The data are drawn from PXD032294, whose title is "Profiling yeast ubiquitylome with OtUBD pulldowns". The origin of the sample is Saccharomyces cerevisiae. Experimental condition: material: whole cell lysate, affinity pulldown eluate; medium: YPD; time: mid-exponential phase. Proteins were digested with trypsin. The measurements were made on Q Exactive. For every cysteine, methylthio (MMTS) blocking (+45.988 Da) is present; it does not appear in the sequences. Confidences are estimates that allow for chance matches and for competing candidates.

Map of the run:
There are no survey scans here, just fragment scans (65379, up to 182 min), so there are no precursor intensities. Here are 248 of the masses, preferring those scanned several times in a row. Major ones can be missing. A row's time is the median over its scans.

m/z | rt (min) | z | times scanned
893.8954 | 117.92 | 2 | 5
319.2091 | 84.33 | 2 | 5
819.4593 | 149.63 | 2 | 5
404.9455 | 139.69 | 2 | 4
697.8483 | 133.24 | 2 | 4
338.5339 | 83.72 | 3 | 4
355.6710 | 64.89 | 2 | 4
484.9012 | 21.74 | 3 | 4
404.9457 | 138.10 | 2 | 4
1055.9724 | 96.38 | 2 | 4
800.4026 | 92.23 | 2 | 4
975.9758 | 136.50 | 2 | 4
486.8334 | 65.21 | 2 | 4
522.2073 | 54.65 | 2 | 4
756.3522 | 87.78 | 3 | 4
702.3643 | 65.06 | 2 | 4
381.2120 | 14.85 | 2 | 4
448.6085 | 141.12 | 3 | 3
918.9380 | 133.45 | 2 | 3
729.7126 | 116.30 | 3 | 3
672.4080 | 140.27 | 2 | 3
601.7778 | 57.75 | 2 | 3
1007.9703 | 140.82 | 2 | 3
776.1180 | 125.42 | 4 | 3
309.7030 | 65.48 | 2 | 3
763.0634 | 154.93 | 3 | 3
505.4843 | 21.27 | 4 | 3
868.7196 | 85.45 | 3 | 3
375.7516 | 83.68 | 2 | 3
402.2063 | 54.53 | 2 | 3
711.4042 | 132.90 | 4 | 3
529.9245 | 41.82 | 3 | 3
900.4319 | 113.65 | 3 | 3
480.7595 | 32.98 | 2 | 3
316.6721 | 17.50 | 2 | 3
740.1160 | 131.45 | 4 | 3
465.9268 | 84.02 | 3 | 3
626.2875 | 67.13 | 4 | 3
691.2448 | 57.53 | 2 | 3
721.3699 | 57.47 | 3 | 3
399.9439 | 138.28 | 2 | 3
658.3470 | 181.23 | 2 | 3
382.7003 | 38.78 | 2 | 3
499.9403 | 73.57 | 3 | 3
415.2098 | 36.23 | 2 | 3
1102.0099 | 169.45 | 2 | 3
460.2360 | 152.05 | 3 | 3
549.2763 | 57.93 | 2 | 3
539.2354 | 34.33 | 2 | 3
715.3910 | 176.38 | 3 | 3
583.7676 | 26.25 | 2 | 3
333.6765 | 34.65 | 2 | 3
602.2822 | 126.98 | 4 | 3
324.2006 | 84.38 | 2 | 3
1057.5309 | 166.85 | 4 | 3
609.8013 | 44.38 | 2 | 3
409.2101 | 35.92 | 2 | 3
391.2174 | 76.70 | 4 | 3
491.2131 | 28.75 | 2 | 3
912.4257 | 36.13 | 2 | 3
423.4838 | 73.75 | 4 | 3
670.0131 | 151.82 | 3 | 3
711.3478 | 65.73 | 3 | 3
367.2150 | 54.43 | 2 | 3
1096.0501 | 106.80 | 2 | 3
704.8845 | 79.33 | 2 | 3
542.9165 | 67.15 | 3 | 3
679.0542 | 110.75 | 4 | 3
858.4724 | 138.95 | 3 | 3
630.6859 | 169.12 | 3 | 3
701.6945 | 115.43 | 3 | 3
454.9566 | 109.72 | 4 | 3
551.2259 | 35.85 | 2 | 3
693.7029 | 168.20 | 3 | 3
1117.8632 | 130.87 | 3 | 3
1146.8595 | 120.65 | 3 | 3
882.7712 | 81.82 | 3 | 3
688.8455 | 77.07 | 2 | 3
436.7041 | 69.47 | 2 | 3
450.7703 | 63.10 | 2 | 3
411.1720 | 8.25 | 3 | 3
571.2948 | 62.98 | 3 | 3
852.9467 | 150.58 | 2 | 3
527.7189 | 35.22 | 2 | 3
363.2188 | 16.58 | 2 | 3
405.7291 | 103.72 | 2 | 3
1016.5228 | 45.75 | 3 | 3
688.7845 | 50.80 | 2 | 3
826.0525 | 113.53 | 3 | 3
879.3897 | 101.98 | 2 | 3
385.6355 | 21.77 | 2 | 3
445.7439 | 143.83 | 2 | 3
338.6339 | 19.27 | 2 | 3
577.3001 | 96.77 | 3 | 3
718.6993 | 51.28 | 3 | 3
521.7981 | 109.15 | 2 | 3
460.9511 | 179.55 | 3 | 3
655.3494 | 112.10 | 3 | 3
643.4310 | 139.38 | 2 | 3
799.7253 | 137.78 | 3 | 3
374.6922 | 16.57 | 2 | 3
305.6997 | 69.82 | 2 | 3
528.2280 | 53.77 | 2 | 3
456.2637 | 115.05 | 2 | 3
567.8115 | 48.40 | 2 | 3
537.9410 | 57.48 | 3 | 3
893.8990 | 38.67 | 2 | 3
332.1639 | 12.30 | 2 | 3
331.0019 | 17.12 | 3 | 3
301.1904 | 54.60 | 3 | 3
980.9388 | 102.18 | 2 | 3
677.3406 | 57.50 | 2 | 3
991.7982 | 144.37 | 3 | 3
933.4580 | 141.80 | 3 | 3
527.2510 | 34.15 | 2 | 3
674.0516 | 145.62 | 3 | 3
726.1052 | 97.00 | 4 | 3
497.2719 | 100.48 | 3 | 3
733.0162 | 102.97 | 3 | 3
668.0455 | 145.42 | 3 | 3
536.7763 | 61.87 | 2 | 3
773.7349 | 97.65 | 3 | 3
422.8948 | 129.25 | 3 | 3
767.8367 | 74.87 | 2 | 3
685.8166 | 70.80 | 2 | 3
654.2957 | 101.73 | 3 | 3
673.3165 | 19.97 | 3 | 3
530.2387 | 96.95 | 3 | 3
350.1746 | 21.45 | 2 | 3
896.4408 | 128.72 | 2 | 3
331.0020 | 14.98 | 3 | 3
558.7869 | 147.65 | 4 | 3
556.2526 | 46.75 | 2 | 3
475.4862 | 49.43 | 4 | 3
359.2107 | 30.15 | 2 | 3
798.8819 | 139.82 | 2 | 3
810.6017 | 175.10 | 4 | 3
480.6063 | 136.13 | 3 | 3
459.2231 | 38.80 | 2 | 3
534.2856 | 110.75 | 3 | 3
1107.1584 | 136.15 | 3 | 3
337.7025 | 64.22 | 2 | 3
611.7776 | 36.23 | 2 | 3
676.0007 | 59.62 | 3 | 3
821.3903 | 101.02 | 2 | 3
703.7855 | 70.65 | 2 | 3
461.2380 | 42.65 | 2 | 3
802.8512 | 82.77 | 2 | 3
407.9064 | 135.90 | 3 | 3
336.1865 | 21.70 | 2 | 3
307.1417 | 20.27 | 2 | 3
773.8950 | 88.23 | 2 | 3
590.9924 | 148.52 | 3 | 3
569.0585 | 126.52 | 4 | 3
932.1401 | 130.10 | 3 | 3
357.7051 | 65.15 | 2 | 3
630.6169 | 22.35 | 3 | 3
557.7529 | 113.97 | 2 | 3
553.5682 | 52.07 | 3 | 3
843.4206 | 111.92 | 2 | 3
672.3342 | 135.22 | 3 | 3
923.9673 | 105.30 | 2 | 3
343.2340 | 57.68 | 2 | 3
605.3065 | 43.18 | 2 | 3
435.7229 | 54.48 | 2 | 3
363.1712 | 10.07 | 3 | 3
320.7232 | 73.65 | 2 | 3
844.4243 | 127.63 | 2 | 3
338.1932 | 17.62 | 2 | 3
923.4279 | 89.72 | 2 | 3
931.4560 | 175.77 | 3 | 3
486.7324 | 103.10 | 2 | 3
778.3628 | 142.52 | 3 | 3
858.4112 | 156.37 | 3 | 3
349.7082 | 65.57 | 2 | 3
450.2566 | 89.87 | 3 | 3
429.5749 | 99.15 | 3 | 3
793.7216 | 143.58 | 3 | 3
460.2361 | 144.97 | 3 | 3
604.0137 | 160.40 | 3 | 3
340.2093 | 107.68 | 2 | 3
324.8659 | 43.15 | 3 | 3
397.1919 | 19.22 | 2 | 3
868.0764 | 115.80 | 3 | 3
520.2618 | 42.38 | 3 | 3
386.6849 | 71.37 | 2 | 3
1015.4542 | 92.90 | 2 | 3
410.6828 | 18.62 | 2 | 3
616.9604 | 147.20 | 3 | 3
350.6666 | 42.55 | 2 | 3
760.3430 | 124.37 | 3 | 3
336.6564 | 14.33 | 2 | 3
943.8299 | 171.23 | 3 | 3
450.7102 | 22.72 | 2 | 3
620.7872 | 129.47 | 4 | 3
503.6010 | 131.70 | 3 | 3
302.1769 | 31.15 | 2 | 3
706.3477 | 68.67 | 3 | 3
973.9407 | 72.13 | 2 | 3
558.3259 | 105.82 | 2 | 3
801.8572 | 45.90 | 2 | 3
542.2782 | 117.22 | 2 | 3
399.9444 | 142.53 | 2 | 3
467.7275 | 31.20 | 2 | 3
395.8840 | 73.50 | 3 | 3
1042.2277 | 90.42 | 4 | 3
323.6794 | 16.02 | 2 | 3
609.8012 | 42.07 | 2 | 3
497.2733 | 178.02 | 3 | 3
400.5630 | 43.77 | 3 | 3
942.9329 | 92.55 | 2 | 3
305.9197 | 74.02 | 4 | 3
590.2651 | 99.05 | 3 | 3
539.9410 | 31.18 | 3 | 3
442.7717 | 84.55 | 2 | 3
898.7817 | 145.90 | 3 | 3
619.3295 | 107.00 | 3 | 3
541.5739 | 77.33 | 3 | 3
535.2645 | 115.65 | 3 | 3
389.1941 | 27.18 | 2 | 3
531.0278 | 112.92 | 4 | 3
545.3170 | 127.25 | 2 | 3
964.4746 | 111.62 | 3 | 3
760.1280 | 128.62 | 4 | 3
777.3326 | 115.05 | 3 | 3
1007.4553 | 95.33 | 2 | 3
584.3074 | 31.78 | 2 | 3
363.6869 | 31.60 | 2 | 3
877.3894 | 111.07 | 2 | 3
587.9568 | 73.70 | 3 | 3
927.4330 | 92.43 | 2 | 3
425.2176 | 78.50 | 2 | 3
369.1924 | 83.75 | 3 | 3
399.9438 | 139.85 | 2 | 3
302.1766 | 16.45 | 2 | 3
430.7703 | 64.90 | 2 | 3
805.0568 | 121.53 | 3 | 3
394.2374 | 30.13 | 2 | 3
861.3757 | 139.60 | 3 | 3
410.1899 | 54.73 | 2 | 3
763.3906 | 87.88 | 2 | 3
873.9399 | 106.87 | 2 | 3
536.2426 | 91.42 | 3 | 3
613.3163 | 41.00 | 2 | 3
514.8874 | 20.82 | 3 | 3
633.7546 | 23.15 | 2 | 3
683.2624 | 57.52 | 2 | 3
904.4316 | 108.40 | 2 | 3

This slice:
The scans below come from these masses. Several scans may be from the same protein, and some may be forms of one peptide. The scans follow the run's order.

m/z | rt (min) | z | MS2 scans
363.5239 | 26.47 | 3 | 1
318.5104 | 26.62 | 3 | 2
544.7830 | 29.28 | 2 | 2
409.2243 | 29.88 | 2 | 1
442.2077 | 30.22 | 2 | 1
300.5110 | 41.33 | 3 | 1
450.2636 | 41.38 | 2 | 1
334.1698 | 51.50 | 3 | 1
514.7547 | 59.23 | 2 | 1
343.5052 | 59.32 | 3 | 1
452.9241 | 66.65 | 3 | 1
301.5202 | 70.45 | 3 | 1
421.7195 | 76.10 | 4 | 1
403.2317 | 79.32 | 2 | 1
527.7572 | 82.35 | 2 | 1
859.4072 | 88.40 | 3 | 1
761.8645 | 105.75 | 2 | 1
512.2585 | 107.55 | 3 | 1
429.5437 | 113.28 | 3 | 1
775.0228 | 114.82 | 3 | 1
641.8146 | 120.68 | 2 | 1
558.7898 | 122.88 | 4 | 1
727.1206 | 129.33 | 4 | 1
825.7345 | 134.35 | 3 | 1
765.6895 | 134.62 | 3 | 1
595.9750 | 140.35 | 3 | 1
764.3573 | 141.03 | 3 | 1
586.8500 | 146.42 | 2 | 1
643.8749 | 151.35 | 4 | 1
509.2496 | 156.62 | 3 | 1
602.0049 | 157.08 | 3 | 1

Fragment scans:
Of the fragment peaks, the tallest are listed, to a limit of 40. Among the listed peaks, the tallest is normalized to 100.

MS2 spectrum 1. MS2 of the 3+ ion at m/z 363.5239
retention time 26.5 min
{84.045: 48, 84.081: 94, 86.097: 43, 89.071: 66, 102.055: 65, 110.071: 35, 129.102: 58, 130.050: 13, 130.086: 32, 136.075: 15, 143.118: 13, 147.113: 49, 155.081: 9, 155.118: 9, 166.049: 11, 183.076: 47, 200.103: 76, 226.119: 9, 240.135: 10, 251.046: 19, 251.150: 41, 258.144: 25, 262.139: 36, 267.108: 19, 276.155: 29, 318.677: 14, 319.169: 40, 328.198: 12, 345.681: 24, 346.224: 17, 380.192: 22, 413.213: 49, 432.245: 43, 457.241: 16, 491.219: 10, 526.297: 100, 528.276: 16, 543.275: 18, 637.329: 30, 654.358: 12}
Match: KQAEAEGLDK
Confidence in the match: 0.99
Source protein: 3-isopropylmalate dehydratase (LEU1, P07264)
Assigned peaks:
147.11,y1
262.14,y2
432.25,y4
328.20,b3
457.24,b4
528.28,b5
129.10,y1-H2O
130.09,y1-NH3
543.28,y5-H2O
240.14,b2-NH3
84.05,immonium E-H2O
84.08,immonium K-NH3
86.10,immonium L/I
102.06,immonium E

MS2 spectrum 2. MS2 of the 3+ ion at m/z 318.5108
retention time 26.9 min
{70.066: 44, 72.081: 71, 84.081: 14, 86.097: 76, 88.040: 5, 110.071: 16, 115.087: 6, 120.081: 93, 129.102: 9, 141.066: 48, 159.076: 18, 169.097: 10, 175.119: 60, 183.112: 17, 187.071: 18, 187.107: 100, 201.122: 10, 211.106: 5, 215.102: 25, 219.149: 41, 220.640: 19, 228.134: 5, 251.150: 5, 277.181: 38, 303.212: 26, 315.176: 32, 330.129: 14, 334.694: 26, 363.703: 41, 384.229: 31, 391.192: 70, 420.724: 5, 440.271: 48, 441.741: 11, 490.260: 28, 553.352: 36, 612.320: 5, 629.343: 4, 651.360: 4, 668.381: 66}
Match: ADVDLHKR
Confidence in the match: 0.99
Source protein: Small ribosomal subunit protein uS13A (RPS18A, P0CX55)
Assigned peaks:
175.12,y1
303.21,y2
440.27,y3
220.64,y3 2+
553.35,y4
277.18,y4 2+
668.38,y5
334.69,y5 2+
384.23,y6 2+
441.74,y7 2+
187.07,b2
651.36,y5-NH3
159.08,a2
187.11,internal DV-CO
215.10,internal DV
251.15,internal LH
330.13,internal DVD
72.08,immonium V
84.08,immonium K-NH3
86.10,immonium L/I
88.04,immonium D
110.07,immonium H

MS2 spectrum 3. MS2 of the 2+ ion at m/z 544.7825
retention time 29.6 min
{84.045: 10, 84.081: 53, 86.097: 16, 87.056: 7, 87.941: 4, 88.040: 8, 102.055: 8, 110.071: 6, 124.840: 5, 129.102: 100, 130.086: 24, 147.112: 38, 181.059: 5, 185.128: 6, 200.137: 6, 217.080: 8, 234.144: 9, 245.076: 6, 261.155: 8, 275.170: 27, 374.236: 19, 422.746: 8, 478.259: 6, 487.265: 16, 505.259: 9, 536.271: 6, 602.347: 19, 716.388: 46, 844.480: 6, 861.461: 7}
Match: DEKNEVVGAK
Confidence in the match: 0.99
Source protein: Squalene epoxidase ERG1 (ERG1, P32476)
Assigned peaks:
147.11,y1
275.17,y3
374.24,y4
602.35,y6
716.39,y7
844.48,y8
422.75,y8 2+
487.27,y9 2+
245.08,b2
129.10,y1-H2O
130.09,y1-NH3
200.14,y2-H2O
478.26,y9-H2O 2+
88.04,a1
217.08,a2
536.27,precursor-NH3 2+
84.05,immonium E-H2O
84.08,immonium K-NH3
87.06,immonium N
102.06,immonium E

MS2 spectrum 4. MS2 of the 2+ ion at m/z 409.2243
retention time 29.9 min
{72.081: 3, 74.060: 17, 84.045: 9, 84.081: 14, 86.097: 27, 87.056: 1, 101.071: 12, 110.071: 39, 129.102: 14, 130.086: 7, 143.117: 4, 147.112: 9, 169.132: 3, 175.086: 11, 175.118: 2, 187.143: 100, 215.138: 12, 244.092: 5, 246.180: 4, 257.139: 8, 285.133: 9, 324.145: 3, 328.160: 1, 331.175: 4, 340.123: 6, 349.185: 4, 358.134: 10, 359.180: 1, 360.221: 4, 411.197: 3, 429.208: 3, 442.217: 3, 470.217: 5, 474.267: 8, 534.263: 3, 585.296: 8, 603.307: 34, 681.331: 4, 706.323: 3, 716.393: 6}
Match: TLENNVK
Confidence in the match: 0.99
Source protein: 3-isopropylmalate dehydratase (LEU1, P07264)
Assigned peaks:
147.11,y1
246.18,y2
360.22,y3
474.27,y4
603.31,y5
716.39,y6
215.14,b2
129.10,y1-H2O
130.09,y1-NH3
585.30,y5-H2O
74.06,a1
187.14,a2
244.09,internal EN
328.16,internal NNV
340.12,internal ENN-H2O
358.13,internal ENN
72.08,immonium V
84.05,immonium E-H2O
84.08,immonium K-NH3
86.10,immonium L/I
87.06,immonium N

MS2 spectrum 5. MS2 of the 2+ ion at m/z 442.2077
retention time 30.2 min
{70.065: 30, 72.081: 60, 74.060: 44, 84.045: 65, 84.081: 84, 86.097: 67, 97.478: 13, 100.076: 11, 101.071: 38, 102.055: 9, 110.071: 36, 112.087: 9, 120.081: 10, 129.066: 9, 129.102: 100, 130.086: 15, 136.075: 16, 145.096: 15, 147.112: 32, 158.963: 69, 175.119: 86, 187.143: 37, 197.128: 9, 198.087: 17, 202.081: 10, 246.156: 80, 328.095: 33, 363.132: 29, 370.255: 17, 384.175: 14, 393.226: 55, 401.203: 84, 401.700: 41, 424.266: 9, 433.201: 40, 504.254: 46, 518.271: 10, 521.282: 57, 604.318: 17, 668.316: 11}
Match: QSM[+15.9949]QFAR
Confidence in the match: 0.99
Source protein: Ubiquitin domain-containing protein DSK2 (DSK2, P48510)
Assigned peaks:
175.12,y1
246.16,y2
393.23,y3
521.28,y4
668.32,y5
363.13,b3
504.25,y4-NH3
604.32,y5-CH4SO
198.09,b2-H2O
101.07,a1
433.20,precursor-H2O 2+
84.05,immonium Q-NH3
112.09,immonium R-NH3
120.08,immonium F

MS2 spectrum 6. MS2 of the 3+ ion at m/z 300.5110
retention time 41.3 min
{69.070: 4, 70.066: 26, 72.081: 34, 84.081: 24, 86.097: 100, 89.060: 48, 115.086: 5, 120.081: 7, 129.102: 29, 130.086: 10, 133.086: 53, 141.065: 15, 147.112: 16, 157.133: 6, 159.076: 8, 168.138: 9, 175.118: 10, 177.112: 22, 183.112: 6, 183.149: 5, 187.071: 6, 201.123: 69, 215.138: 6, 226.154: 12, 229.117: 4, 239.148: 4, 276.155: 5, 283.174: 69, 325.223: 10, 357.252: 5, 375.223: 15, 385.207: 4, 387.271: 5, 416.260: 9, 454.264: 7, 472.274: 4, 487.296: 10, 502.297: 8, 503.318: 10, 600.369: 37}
Match: ADIPKVEK
Confidence in the match: 0.99
Source protein: Squalene epoxidase ERG1 (ERG1, P32476)
Assigned peaks:
147.11,y1
276.16,y2
375.22,y3
503.32,y4
600.37,y5
187.07,b2
129.10,y1-H2O
130.09,y1-NH3
159.08,a2
325.22,internal PKV
454.26,internal DIPK
70.07,immonium P
72.08,immonium V
84.08,immonium K-NH3
86.10,immonium L/I

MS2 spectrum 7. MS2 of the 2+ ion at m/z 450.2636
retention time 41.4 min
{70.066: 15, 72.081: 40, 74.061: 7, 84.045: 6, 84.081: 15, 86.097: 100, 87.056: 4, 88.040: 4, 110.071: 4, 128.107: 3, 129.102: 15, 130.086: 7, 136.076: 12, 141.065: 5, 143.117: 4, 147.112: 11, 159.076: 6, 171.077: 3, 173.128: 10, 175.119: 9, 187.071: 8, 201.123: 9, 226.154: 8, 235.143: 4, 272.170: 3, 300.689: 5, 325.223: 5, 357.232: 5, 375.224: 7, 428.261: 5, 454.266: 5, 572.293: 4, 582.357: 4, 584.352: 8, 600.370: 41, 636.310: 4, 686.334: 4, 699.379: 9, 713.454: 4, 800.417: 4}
Same neutral mass as scan 6, at another charge and at about the same time. The peaks in common include that scan's b2, y1, y3 and y5.
Match: ADIPKVEK
Confidence in the match: 0.98
Source protein: Squalene epoxidase ERG1 (ERG1, P32476)
Assigned peaks:
147.11,y1
375.22,y3
600.37,y5
300.69,y5 2+
713.45,y6
357.23,y6 2+
187.07,b2
129.10,y1-H2O
130.09,y1-NH3
582.36,y5-H2O
159.08,a2
226.15,internal PK
325.22,internal PKV
454.27,internal DIPK
70.07,immonium P
72.08,immonium V
84.05,immonium E-H2O
84.08,immonium K-NH3
86.10,immonium L/I
88.04,immonium D

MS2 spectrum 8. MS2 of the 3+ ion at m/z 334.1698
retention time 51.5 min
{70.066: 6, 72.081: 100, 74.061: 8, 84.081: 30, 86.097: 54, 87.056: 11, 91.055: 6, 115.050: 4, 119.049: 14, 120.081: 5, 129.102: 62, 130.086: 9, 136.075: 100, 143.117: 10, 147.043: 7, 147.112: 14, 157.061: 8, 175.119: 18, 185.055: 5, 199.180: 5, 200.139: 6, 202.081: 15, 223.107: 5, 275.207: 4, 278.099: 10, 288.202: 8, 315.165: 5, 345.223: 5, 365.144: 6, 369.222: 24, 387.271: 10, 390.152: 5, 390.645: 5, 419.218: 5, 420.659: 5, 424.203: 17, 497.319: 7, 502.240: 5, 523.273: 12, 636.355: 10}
Match: YSNLVCKK
Confidence in the match: 0.99
Source protein: Small ribosomal subunit protein uS13A (RPS18A, P0CX55)
Assigned peaks:
147.11,y1
74.06,y1 2+
275.21,y2
424.20,y3
523.27,y4
636.36,y5
419.22,y7 2+
365.14,b3
129.10,y1-H2O
130.09,y1-NH3
223.11,a2
202.08,internal SN
278.10,internal CK
315.17,internal SNL
72.08,immonium V
84.08,immonium K-NH3
86.10,immonium L/I
87.06,immonium N
136.08,immonium Y

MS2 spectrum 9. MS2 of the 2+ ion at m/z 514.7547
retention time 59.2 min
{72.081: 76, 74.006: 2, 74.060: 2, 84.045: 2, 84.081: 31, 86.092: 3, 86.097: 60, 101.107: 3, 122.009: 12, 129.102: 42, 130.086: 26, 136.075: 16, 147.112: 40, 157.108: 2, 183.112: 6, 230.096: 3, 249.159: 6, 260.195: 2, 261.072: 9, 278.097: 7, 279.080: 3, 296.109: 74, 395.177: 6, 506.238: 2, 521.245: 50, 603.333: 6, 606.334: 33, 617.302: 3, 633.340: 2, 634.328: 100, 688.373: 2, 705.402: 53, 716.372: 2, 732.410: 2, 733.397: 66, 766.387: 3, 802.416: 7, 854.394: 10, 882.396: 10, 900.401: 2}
Match: RYSNLVCK
Confidence in the match: 0.99
Source protein: Small ribosomal subunit protein uS13A (RPS18A, P0CX55)
Assigned peaks:
147.11,y1
296.11,y2
395.18,y3
521.25,b4
634.33,b5
733.40,b6
882.40,b7
129.10,y1-H2O
130.09,y1-NH3
278.10,y2-H2O
279.08,y2-NH3
854.39,y7-H2O
617.30,b5-NH3
716.37,b6-NH3
606.33,a5
705.40,a6
506.24,precursor-NH3 2+
72.08,immonium V
84.08,immonium K-NH3
86.10,immonium L/I
101.11,immonium K
136.08,immonium Y

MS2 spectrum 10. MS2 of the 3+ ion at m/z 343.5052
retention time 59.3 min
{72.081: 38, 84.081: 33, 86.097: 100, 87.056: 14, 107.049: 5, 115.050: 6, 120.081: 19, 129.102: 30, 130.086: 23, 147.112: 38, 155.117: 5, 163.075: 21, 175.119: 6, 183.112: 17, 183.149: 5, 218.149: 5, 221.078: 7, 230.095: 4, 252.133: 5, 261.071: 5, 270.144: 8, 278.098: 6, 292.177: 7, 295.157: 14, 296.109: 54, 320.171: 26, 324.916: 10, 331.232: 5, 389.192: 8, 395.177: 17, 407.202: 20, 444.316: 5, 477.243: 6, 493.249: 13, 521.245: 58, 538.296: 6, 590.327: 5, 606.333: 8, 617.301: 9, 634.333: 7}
The same neutral mass as scan 9, at another charge and at about the same time. Recurring here: that scan's b4, b5, y1, y2 and y3.
Match: RYSNLVCK
Confidence in the match: 0.99
Source protein: Small ribosomal subunit protein uS13A (RPS18A, P0CX55)
Assigned peaks:
147.11,y1
296.11,y2
395.18,y3
320.17,b2
407.20,b3
521.25,b4
634.33,b5
129.10,y1-H2O
130.09,y1-NH3
278.10,y2-H2O
389.19,b3-H2O
617.30,b5-NH3
292.18,a2
493.25,a4
606.33,a5
72.08,immonium V
84.08,immonium K-NH3
86.10,immonium L/I
87.06,immonium N

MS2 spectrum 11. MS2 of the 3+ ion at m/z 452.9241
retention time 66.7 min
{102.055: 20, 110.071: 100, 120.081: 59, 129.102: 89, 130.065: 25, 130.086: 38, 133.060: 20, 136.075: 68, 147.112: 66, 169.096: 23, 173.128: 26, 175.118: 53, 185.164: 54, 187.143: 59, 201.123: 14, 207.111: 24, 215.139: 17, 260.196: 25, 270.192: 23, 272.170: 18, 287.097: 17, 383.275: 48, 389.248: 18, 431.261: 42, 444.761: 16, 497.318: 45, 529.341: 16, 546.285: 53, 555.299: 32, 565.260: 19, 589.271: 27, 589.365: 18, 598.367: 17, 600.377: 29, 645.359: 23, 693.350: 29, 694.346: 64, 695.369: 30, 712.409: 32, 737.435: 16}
Match: RLLNTNVDGNIK
Confidence in the match: 0.99
Source protein: Small ribosomal subunit protein uS13A (RPS18A, P0CX55)
Assigned peaks:
147.11,y1
260.20,y2
431.26,y4
546.29,y5
645.36,y6
270.19,b2
383.28,b3
497.32,b4
598.37,b5
712.41,b6
129.10,y1-H2O
130.09,y1-NH3
287.10,internal DGN

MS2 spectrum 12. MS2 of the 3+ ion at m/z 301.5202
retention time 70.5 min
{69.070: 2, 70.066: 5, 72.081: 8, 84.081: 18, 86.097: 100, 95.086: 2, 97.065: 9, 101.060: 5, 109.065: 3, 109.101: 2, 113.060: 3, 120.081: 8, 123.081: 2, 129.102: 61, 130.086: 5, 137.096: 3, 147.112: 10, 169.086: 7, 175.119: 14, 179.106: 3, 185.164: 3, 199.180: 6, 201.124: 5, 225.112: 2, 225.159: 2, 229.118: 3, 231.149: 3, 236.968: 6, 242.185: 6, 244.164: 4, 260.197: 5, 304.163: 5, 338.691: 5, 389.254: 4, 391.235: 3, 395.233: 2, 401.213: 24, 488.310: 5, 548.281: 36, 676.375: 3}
Match: LLKFPER
Confidence in the match: 0.99
Source protein: Thymidylate kinase (CDC8, P00572)
Assigned peaks:
175.12,y1
304.16,y2
401.21,y3
548.28,y4
676.38,y5
338.69,y5 2+
395.23,y6 2+
199.18,a2
242.19,internal LK
389.25,internal LKF
70.07,immonium P
84.08,immonium K-NH3
86.10,immonium L/I
120.08,immonium F

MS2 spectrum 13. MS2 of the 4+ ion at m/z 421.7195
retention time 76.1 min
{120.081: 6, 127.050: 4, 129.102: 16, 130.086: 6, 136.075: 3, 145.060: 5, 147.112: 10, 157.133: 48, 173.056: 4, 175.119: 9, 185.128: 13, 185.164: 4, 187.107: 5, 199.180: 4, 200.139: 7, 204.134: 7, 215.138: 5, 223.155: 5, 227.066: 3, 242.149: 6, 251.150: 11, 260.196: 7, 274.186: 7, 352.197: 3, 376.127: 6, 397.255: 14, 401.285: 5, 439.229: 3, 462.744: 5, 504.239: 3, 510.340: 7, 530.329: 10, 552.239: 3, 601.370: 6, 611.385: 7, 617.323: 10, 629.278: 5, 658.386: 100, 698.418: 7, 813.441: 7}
Match: DGNDKVLEDSTIHIK
Confidence in the match: 0.99
Source protein: Squalene epoxidase ERG1 (ERG1, P32476)
Assigned peaks:
147.11,y1
260.20,y2
397.26,y3
510.34,y4
611.39,y5
698.42,y6
813.44,y7
173.06,b2
129.10,y1-H2O
130.09,y1-NH3
462.74,y8-H2O 2+
145.06,a2
352.20,internal TIH
439.23,internal STIH

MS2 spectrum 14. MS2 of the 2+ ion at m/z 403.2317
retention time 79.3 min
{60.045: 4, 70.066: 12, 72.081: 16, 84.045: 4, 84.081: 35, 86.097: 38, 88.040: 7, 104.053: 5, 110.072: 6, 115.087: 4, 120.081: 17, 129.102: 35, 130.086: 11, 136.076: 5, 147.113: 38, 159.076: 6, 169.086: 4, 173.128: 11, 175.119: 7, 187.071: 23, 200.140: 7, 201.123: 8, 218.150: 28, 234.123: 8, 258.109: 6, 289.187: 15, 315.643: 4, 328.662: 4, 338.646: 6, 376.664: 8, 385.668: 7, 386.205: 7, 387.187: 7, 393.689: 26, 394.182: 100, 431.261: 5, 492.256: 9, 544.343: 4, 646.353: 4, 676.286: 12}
Match: NFLLGNK
Confidence in the match: 0.60
Source protein: Homothallic switching endonuclease (HO, P09932), if the peptide is right
Assigned peaks:
147.11,y1
431.26,y4
544.34,y5
129.10,y1-H2O
130.09,y1-NH3
234.12,a2
84.08,immonium K-NH3
86.10,immonium L/I
120.08,immonium F

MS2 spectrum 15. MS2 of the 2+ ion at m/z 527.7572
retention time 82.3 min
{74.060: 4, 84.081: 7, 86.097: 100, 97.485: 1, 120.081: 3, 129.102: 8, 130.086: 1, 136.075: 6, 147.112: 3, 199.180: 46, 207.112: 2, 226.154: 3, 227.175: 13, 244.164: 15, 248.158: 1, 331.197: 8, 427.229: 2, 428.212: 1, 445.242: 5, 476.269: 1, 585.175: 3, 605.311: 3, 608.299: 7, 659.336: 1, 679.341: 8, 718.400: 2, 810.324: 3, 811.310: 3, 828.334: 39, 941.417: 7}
Match: ILCAYNSPK
Confidence in the match: 0.99
Source protein: Squalene epoxidase ERG1 (ERG1, P32476)
Assigned peaks:
147.11,y1
244.16,y2
331.20,y3
445.24,y4
608.30,y5
679.34,y6
828.33,y7
941.42,y8
227.18,b2
129.10,y1-H2O
130.09,y1-NH3
226.15,y2-H2O
427.23,y4-H2O
428.21,y4-NH3
810.32,y7-H2O
811.31,y7-NH3
199.18,a2
84.08,immonium K-NH3
86.10,immonium L/I
136.08,immonium Y

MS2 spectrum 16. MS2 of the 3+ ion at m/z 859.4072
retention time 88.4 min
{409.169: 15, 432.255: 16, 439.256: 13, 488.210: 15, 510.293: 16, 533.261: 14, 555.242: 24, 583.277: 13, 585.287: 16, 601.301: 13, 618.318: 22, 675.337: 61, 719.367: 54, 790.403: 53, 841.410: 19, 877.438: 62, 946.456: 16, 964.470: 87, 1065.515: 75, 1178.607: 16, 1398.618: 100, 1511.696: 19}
Match: [-17.0265]-QLDNTNEIRDSELTSSATADREK
Confidence in the match: 0.90
Source protein: Ras-like protein 1 (RAS1, P01119)
Assigned peaks:
432.26,y3
618.32,y5
719.37,y6
790.40,y7
877.44,y8
964.47,y9
1065.52,y10
533.26,y10 2+
1178.61,y11
555.24,b5
1398.62,b12
1511.70,b13
601.30,y5-NH3
946.46,y9-H2O
488.21,internal RDSE

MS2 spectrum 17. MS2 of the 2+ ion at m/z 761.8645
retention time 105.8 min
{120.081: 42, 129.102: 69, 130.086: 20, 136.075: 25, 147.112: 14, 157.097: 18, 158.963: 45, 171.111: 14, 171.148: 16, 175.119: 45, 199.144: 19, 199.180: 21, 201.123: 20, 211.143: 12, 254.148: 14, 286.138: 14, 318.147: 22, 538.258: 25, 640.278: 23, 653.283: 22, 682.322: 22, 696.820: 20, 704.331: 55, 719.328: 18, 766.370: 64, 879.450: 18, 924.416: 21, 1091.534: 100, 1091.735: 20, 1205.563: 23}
Match: LGM[+15.9949]NPDILDAYER
Confidence in the match: 0.99
Source protein: 3-isopropylmalate dehydratase (LEU1, P07264)
Assigned peaks:
175.12,y1
538.26,y4
653.28,y5
766.37,y6
879.45,y7
1091.53,y9
1205.56,y10
171.11,b2
318.15,b3
254.15,b3-CH4SO
136.08,immonium Y

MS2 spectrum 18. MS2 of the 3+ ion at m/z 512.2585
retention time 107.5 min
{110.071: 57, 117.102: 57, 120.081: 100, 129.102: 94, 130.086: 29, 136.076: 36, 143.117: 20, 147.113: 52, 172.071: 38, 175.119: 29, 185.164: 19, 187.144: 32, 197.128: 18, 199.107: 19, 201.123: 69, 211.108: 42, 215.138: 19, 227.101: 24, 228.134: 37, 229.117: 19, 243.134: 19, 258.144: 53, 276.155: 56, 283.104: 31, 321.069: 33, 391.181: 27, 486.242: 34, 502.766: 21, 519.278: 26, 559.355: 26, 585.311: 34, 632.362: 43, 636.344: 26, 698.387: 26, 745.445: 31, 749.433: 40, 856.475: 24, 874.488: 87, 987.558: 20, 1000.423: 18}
Match: VQGNCIEILKDEK
Confidence in the match: 0.99
Source protein: Squalene epoxidase ERG1 (ERG1, P32476)
Assigned peaks:
147.11,y1
276.16,y2
391.18,y3
519.28,y4
632.36,y5
745.45,y6
874.49,y7
228.13,b2
129.10,y1-H2O
130.09,y1-NH3
258.14,y2-H2O
856.48,y7-H2O
211.11,b2-NH3
321.07,internal GNC

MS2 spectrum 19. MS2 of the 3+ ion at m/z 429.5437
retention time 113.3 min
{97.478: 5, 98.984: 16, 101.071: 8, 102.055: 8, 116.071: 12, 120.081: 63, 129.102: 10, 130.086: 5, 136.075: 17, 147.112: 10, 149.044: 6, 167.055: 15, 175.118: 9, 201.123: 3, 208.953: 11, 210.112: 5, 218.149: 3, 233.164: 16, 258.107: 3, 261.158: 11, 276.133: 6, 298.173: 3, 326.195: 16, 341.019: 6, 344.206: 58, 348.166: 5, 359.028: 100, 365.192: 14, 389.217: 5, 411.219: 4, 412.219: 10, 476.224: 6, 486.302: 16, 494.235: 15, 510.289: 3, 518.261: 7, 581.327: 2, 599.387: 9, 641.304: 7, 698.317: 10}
Match: IFQEAGFEW[+3.9949]R
Confidence in the match: 0.90
Source protein: 3-isopropylmalate dehydratase (LEU1, P07264)
Assigned peaks:
175.12,y1
365.19,y2
494.24,y3
641.30,y4
698.32,y5
261.16,b2
389.22,b3
518.26,b4
348.17,y2-NH3
476.22,y3-H2O
233.16,a2
258.11,internal EAG
276.13,internal AGF
101.07,immonium Q
102.06,immonium E
120.08,immonium F

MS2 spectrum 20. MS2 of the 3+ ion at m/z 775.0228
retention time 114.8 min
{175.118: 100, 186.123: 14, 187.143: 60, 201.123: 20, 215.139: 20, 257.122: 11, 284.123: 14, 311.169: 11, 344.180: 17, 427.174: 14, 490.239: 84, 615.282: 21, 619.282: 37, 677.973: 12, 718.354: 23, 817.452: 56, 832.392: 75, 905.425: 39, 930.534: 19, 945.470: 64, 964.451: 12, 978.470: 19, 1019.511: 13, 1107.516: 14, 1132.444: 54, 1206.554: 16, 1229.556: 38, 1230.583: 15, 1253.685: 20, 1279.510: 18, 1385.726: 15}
Match: DDQGKDQETDFVLNVEPW[+31.9898]R
Confidence in the match: 0.40
Source protein: 3-isopropylmalate dehydratase (LEU1, P07264), if the peptide is right
Assigned peaks:
175.12,y1
490.24,y3
619.28,y4
718.35,y5
832.39,y6
945.47,y7
1132.44,b10
1279.51,b11
186.12,internal GK

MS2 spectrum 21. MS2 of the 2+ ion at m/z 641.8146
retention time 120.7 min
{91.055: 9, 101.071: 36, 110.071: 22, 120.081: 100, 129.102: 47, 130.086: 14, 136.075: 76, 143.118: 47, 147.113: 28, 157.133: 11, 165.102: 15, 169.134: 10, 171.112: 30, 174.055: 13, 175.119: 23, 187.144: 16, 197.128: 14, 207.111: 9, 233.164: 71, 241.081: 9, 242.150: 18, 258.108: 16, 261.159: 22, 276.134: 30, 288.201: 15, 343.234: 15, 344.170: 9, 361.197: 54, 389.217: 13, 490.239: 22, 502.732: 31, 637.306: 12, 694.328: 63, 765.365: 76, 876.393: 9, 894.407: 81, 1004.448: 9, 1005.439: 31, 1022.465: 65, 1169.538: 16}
Relative to scan 19, this peptide measures about 3.99 Da lighter. Shared peaks include that scan's b2, b3 and y1. Moved by the same mass: that scan's y2 to 361.20, y3 to 490.24, y4 to 637.31, y5 to 694.33.
Match: IFQEAGFEWR
Confidence in the match: 0.99
Source protein: 3-isopropylmalate dehydratase (LEU1, P07264)
Assigned peaks:
175.12,y1
361.20,y2
490.24,y3
637.31,y4
694.33,y5
765.37,y6
894.41,y7
1022.47,y8
1169.54,y9
261.16,b2
389.22,b3
344.17,y2-NH3
876.39,y7-H2O
1004.45,y8-H2O
1005.44,y8-NH3
502.73,y8-H2O 2+
233.16,a2
258.11,internal QE
276.13,internal FQ
101.07,immonium Q
120.08,immonium F

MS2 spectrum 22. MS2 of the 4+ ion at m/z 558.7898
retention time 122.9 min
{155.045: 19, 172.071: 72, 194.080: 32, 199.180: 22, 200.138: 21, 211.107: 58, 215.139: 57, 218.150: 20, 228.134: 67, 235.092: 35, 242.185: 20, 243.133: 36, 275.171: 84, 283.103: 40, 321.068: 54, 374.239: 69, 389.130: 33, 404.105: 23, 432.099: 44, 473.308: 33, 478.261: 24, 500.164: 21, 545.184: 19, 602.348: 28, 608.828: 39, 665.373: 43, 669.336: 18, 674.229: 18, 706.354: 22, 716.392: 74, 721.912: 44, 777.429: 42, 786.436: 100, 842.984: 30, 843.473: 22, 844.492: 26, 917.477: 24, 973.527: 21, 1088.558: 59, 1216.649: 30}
Against scan 18, the neutral mass is about 697.38 Da heavier. The peaks in common include scan 18's b2. Moved by the same mass: that scan's y1 to 844.49 (y8 here), y2 to 973.53 (y9 here), y3 to 1088.56 (y10 here), y4 to 1216.65 (y11 here).
Match: VQGNCIEILKDEKNEVVGAK
Confidence in the match: 0.99
Source protein: Squalene epoxidase ERG1 (ERG1, P32476)
Assigned peaks:
218.15,y2
275.17,y3
374.24,y4
473.31,y5
602.35,y6
716.39,y7
844.49,y8
973.53,y9
1088.56,y10
1216.65,y11
608.83,y11 2+
665.37,y12 2+
721.91,y13 2+
786.44,y14 2+
842.98,y15 2+
917.48,y16 2+
228.13,b2
478.26,y9-H2O 2+
777.43,y14-H2O 2+
211.11,b2-NH3
200.14,a2
172.07,internal GN
215.14,internal IE-CO
242.19,internal LK
243.13,internal IE
321.07,internal GNC

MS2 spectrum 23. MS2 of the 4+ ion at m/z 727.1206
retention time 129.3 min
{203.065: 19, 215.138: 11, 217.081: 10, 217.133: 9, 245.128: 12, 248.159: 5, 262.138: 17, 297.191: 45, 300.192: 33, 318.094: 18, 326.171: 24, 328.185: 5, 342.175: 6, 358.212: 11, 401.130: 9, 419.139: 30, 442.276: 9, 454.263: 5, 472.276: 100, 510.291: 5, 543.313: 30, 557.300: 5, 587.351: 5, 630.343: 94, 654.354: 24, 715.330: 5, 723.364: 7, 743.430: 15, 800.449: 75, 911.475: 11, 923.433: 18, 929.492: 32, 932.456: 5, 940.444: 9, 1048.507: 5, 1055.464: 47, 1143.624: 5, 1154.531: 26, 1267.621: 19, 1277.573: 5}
Match: SDDTPAKPSSSGM[+15.9949]KPFLTLEGISAPLDK
Confidence in the match: 0.90
Source protein: 3-isopropylmalate dehydratase (LEU1, P07264)
Assigned peaks:
262.14,y2
472.28,y4
543.31,y5
630.34,y6
743.43,y7
800.45,y8
929.49,y9
1143.62,y11
203.07,b2
318.09,b3
419.14,b4
715.33,b7
454.26,y4-H2O
911.48,y9-H2O
401.13,b4-H2O
1055.46,b11-H2O
923.43,b18-H2O 2+
215.14,internal LT
217.08,internal DT
217.13,internal PF-CO
245.13,internal PF
297.19,internal PAK
326.17,internal PLD
358.21,internal PFL

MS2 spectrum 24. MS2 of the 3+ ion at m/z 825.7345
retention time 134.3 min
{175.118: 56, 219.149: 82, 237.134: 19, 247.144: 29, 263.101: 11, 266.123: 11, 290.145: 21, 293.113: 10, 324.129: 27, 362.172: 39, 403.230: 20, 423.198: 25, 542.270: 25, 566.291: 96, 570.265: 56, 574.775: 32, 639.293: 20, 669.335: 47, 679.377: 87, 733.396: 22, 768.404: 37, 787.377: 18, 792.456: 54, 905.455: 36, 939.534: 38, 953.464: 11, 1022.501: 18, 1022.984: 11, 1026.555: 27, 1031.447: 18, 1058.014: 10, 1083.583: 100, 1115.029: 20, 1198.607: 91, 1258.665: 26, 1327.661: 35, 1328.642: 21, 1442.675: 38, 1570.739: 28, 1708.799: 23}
Match: VFDAHVVHQDEN[+0.9840]GSFLLYIDR
Confidence in the match: 0.99
Source protein: 3-isopropylmalate dehydratase (LEU1, P07264)
Assigned peaks:
175.12,y1
290.15,y2
403.23,y3
566.29,y4
679.38,y5
792.46,y6
939.53,y7
1026.56,y8
1083.58,y9
1198.61,y10
1327.66,y11
1442.68,y12
1570.74,y13
953.46,y16 2+
1115.03,y19 2+
247.14,b2
362.17,b3
570.27,b5
669.34,b6
768.40,b7
905.46,b8
574.78,b10 2+
639.29,b11 2+
219.15,a2
542.27,a5
237.13,internal HV
263.10,internal FD
266.12,internal HQ
324.13,internal DAH
423.20,internal DAHV

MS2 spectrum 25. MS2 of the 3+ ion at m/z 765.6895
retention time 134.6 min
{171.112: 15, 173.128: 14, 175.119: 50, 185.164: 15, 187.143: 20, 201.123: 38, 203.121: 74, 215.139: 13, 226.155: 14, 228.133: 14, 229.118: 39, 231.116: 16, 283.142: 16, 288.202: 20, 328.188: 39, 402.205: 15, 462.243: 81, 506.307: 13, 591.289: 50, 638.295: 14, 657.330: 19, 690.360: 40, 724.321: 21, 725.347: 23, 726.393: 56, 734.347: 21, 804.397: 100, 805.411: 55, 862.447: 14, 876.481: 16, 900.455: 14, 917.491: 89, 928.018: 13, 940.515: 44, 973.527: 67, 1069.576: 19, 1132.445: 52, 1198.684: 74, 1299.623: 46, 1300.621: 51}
Match: DDQGKDQETDFVLNVEPW[+3.9949]R
Confidence in the match: 0.40
Source protein: 3-isopropylmalate dehydratase (LEU1, P07264), if the peptide is right
Assigned peaks:
175.12,y1
462.24,y3
591.29,y4
690.36,y5
804.40,y6
917.49,y7
1132.45,b10
900.46,y7-NH3

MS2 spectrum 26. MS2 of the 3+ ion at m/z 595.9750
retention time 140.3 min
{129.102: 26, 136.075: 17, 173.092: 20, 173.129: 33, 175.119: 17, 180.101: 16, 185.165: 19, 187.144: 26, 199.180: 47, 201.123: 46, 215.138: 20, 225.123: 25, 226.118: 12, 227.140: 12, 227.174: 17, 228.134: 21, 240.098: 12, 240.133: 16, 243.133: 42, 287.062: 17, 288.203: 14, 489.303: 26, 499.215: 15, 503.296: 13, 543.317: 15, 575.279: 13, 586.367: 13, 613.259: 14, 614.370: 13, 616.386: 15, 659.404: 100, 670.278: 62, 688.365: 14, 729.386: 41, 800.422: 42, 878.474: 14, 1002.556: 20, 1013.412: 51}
Match: HCLVNGLDDIGITLQK at M+1
Confidence in the match: 0.99
Source protein: 3-isopropylmalate dehydratase (LEU1, P07264)
Assigned peaks:
489.30,y4
659.40,y6
1002.56,y9
287.06,b2
499.22,b4
613.26,b5
670.28,b6
1013.41,b9
129.10,y1-H2O

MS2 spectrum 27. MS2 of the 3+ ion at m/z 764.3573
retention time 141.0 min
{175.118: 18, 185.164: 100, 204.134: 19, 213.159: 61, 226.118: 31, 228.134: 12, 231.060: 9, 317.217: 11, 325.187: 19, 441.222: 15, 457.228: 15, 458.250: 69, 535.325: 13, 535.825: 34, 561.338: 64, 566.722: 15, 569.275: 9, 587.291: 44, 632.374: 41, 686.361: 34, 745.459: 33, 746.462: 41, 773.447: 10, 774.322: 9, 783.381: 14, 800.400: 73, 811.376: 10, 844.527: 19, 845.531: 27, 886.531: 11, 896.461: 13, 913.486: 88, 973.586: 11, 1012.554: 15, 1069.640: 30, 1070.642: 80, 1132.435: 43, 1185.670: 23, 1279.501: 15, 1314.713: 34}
Match: DDQGKDQETDFVLNVEPWR
Confidence in the match: 0.99
Source protein: 3-isopropylmalate dehydratase (LEU1, P07264)
Assigned peaks:
175.12,y1
458.25,y3
587.29,y4
686.36,y5
800.40,y6
913.49,y7
1012.55,y8
231.06,b2
1132.44,b10
566.72,b10 2+
1279.50,b11
441.22,y3-NH3
569.28,y4-H2O
783.38,y6-NH3
896.46,y7-NH3

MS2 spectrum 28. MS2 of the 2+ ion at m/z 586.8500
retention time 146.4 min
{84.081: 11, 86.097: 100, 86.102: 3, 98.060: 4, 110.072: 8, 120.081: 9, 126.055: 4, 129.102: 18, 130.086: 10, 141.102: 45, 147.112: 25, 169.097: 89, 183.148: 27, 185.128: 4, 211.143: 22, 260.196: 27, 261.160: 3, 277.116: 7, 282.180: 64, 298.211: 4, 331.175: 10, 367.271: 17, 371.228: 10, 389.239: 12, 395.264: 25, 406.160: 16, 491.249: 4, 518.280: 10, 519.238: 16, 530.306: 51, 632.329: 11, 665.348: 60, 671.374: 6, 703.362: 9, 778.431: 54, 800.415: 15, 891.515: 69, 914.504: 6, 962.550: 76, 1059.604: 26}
Match: IPALIFEEIK
Confidence in the match: 0.99
Source protein: Casein kinase II subunit alpha' (CKA2, P19454)
Assigned peaks:
147.11,y1
260.20,y2
389.24,y3
518.28,y4
665.35,y5
778.43,y6
891.52,y7
962.55,y8
1059.60,y9
530.31,y9 2+
211.14,b2
282.18,b3
395.26,b4
129.10,y1-H2O
130.09,y1-NH3
371.23,y3-H2O
183.15,a2
367.27,a4
141.10,internal PA-CO
169.10,internal PA
185.13,internal AL
261.16,internal IF
277.12,internal FE
298.21,internal ALI
406.16,internal FEE
671.37,internal PALIFE
84.08,immonium K-NH3
86.10,immonium L/I
120.08,immonium F

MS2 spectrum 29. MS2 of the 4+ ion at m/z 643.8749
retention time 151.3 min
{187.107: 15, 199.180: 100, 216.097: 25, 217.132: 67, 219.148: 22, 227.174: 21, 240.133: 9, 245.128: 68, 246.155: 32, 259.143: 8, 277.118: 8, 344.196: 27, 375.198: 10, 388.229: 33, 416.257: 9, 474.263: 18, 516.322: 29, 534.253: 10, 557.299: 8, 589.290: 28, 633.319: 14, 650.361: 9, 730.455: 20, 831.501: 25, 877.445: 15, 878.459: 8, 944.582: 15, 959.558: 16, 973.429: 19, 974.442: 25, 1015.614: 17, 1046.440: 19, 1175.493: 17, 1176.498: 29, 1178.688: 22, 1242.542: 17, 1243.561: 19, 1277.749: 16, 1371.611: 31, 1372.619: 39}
Match: LLNTNVDGNIKIVYALTTIKGVGR
Confidence in the match: 0.90
Source protein: Small ribosomal subunit protein uS13A (RPS18A, P0CX55)
Assigned peaks:
388.23,y4
516.32,y5
730.46,y7
831.50,y8
416.26,y8 2+
944.58,y9
1015.61,y10
1178.69,y11
1277.75,y12
959.56,y18 2+
227.17,b2
199.18,a2

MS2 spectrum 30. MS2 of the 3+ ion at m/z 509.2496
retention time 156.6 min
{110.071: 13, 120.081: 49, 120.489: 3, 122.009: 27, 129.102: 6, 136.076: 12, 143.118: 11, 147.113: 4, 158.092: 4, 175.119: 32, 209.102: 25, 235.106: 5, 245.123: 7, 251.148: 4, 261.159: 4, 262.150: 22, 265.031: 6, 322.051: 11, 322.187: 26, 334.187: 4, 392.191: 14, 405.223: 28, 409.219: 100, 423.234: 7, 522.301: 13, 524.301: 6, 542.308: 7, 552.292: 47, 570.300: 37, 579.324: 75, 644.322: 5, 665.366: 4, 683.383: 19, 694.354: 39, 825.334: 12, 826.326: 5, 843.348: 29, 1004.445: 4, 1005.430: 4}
Match: AHLTFICDGIFSR
Confidence in the match: 0.99
Source protein: Squalene epoxidase ERG1 (ERG1, P32476)
Assigned peaks:
175.12,y1
262.15,y2
409.22,y3
522.30,y4
579.32,y5
694.35,y6
843.35,y7
209.10,b2
322.19,b3
423.23,b4
570.30,b5
683.38,b6
158.09,y1-NH3
245.12,y2-NH3
392.19,y3-NH3
825.33,y7-H2O
826.33,y7-NH3
405.22,b4-H2O
552.29,b5-H2O
542.31,a5
235.11,internal FS
251.15,internal HL
261.16,internal FI
265.03,internal CD
322.05,internal CDG
110.07,immonium H
120.08,immonium F

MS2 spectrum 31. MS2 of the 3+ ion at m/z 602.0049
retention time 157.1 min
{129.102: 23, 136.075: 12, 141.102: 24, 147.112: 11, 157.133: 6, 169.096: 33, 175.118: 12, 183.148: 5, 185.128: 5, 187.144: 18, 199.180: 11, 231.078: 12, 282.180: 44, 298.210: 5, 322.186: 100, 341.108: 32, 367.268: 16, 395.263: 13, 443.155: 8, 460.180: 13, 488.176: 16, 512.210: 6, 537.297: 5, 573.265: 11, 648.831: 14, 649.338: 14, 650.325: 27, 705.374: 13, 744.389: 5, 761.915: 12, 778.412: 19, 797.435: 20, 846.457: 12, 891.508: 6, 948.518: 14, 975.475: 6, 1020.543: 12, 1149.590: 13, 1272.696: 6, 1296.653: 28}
Against scan 28, this peptide measures about 631.31 Da heavier. Shared peaks include that scan's b3 and b4. Moved by the same mass: scan 28's y1 to 778.41 (y6 here), y2 to 891.51 (y7 here), y3 to 1020.54 (y8 here), y4 to 1149.59 (y9 here), y5 to 1296.65 (y10 here).
Match: IPALIFEEIKNVDFR
Confidence in the match: 0.99
Source protein: Casein kinase II subunit alpha' (CKA2, P19454)
Assigned peaks:
175.12,y1
322.19,y2
650.33,y5
778.41,y6
891.51,y7
1020.54,y8
1149.59,y9
1296.65,y10
648.83,y10 2+
705.37,y11 2+
761.92,y12 2+
797.44,y13 2+
282.18,b3
395.26,b4
183.15,a2
367.27,a4
141.10,internal PA-CO
157.13,internal AL-CO
169.10,internal PA
185.13,internal AL
298.21,internal ALI
649.34,y10 2+ isotope

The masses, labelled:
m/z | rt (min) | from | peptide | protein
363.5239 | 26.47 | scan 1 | KQAEAEGLDK | LEU1
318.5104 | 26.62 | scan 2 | ADVDLHKR | RPS18A
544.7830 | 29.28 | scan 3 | DEKNEVVGAK | ERG1
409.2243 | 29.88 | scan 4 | TLENNVK | LEU1
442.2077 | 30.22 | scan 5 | QSM[+15.9949]QFAR | DSK2
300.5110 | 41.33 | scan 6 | ADIPKVEK | ERG1
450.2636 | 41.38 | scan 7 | ADIPKVEK | ERG1
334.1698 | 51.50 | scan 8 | YSNLVCKK | RPS18A
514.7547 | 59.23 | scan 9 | RYSNLVCK | RPS18A
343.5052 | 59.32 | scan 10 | RYSNLVCK | RPS18A
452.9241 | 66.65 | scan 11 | RLLNTNVDGNIK | RPS18A
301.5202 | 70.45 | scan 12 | LLKFPER | CDC8
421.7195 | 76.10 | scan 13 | DGNDKVLEDSTIHIK | ERG1
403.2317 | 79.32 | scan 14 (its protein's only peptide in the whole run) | NFLLGNK (uncertain) | HO, if the peptide is right (rests on one peptide)
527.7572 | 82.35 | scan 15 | ILCAYNSPK | ERG1
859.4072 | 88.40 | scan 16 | [-17.0265]-QLDNTNEIRDSELTSSATADREK | RAS1
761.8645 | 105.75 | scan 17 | LGM[+15.9949]NPDILDAYER | LEU1
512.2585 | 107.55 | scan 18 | VQGNCIEILKDEK | ERG1
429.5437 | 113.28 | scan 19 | IFQEAGFEW[+3.9949]R | LEU1
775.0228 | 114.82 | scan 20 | DDQGKDQETDFVLNVEPW[+31.9898]R (only a guess) | LEU1, if the peptide is right
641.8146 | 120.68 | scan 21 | IFQEAGFEWR | LEU1
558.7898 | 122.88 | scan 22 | VQGNCIEILKDEKNEVVGAK | ERG1
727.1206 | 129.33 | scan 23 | SDDTPAKPSSSGM[+15.9949]KPFLTLEGISAPLDK | LEU1
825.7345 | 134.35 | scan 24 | VFDAHVVHQDEN[+0.9840]GSFLLYIDR | LEU1
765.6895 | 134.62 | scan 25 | DDQGKDQETDFVLNVEPW[+3.9949]R (only a guess) | LEU1, if the peptide is right
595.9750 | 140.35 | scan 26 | HCLVNGLDDIGITLQK at M+1 | LEU1
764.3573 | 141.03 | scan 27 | DDQGKDQETDFVLNVEPWR | LEU1
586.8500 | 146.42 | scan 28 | IPALIFEEIK | CKA2
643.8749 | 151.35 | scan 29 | LLNTNVDGNIKIVYALTTIKGVGR | RPS18A
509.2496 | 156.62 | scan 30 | AHLTFICDGIFSR | ERG1
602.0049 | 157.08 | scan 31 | IPALIFEEIKNVDFR | CKA2

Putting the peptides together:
- Scans 1, 4, 17, 19, 21, 23, 24, 26 and 27: 8 peptides of 3-isopropylmalate dehydratase (LEU1, P07264). These scans cover residues 16-36, 98-104, 398-417, 425-437, 533-560, 595-613 and 717-732 of its 779 residues. Scans 20 and 25 may belong here too.
- Scans 2, 8, 9, 10, 11 and 29: 5 peptides of Small ribosomal subunit protein uS13A (RPS18A, P0CX55). These scans cover residues 16-57 of its 146 residues.
- Scans 3, 6, 7, 13, 15, 18, 22 and 30: 7 peptides of Squalene epoxidase ERG1 (ERG1, P32476). These scans cover residues 107-114, 121-135, 170-189, 202-214 and 270-278 of its 496 residues.
- Scans 28 and 31: 2 peptides of Casein kinase II subunit alpha' (CKA2, P19454). These scans cover residues 119-133 of its 339 residues.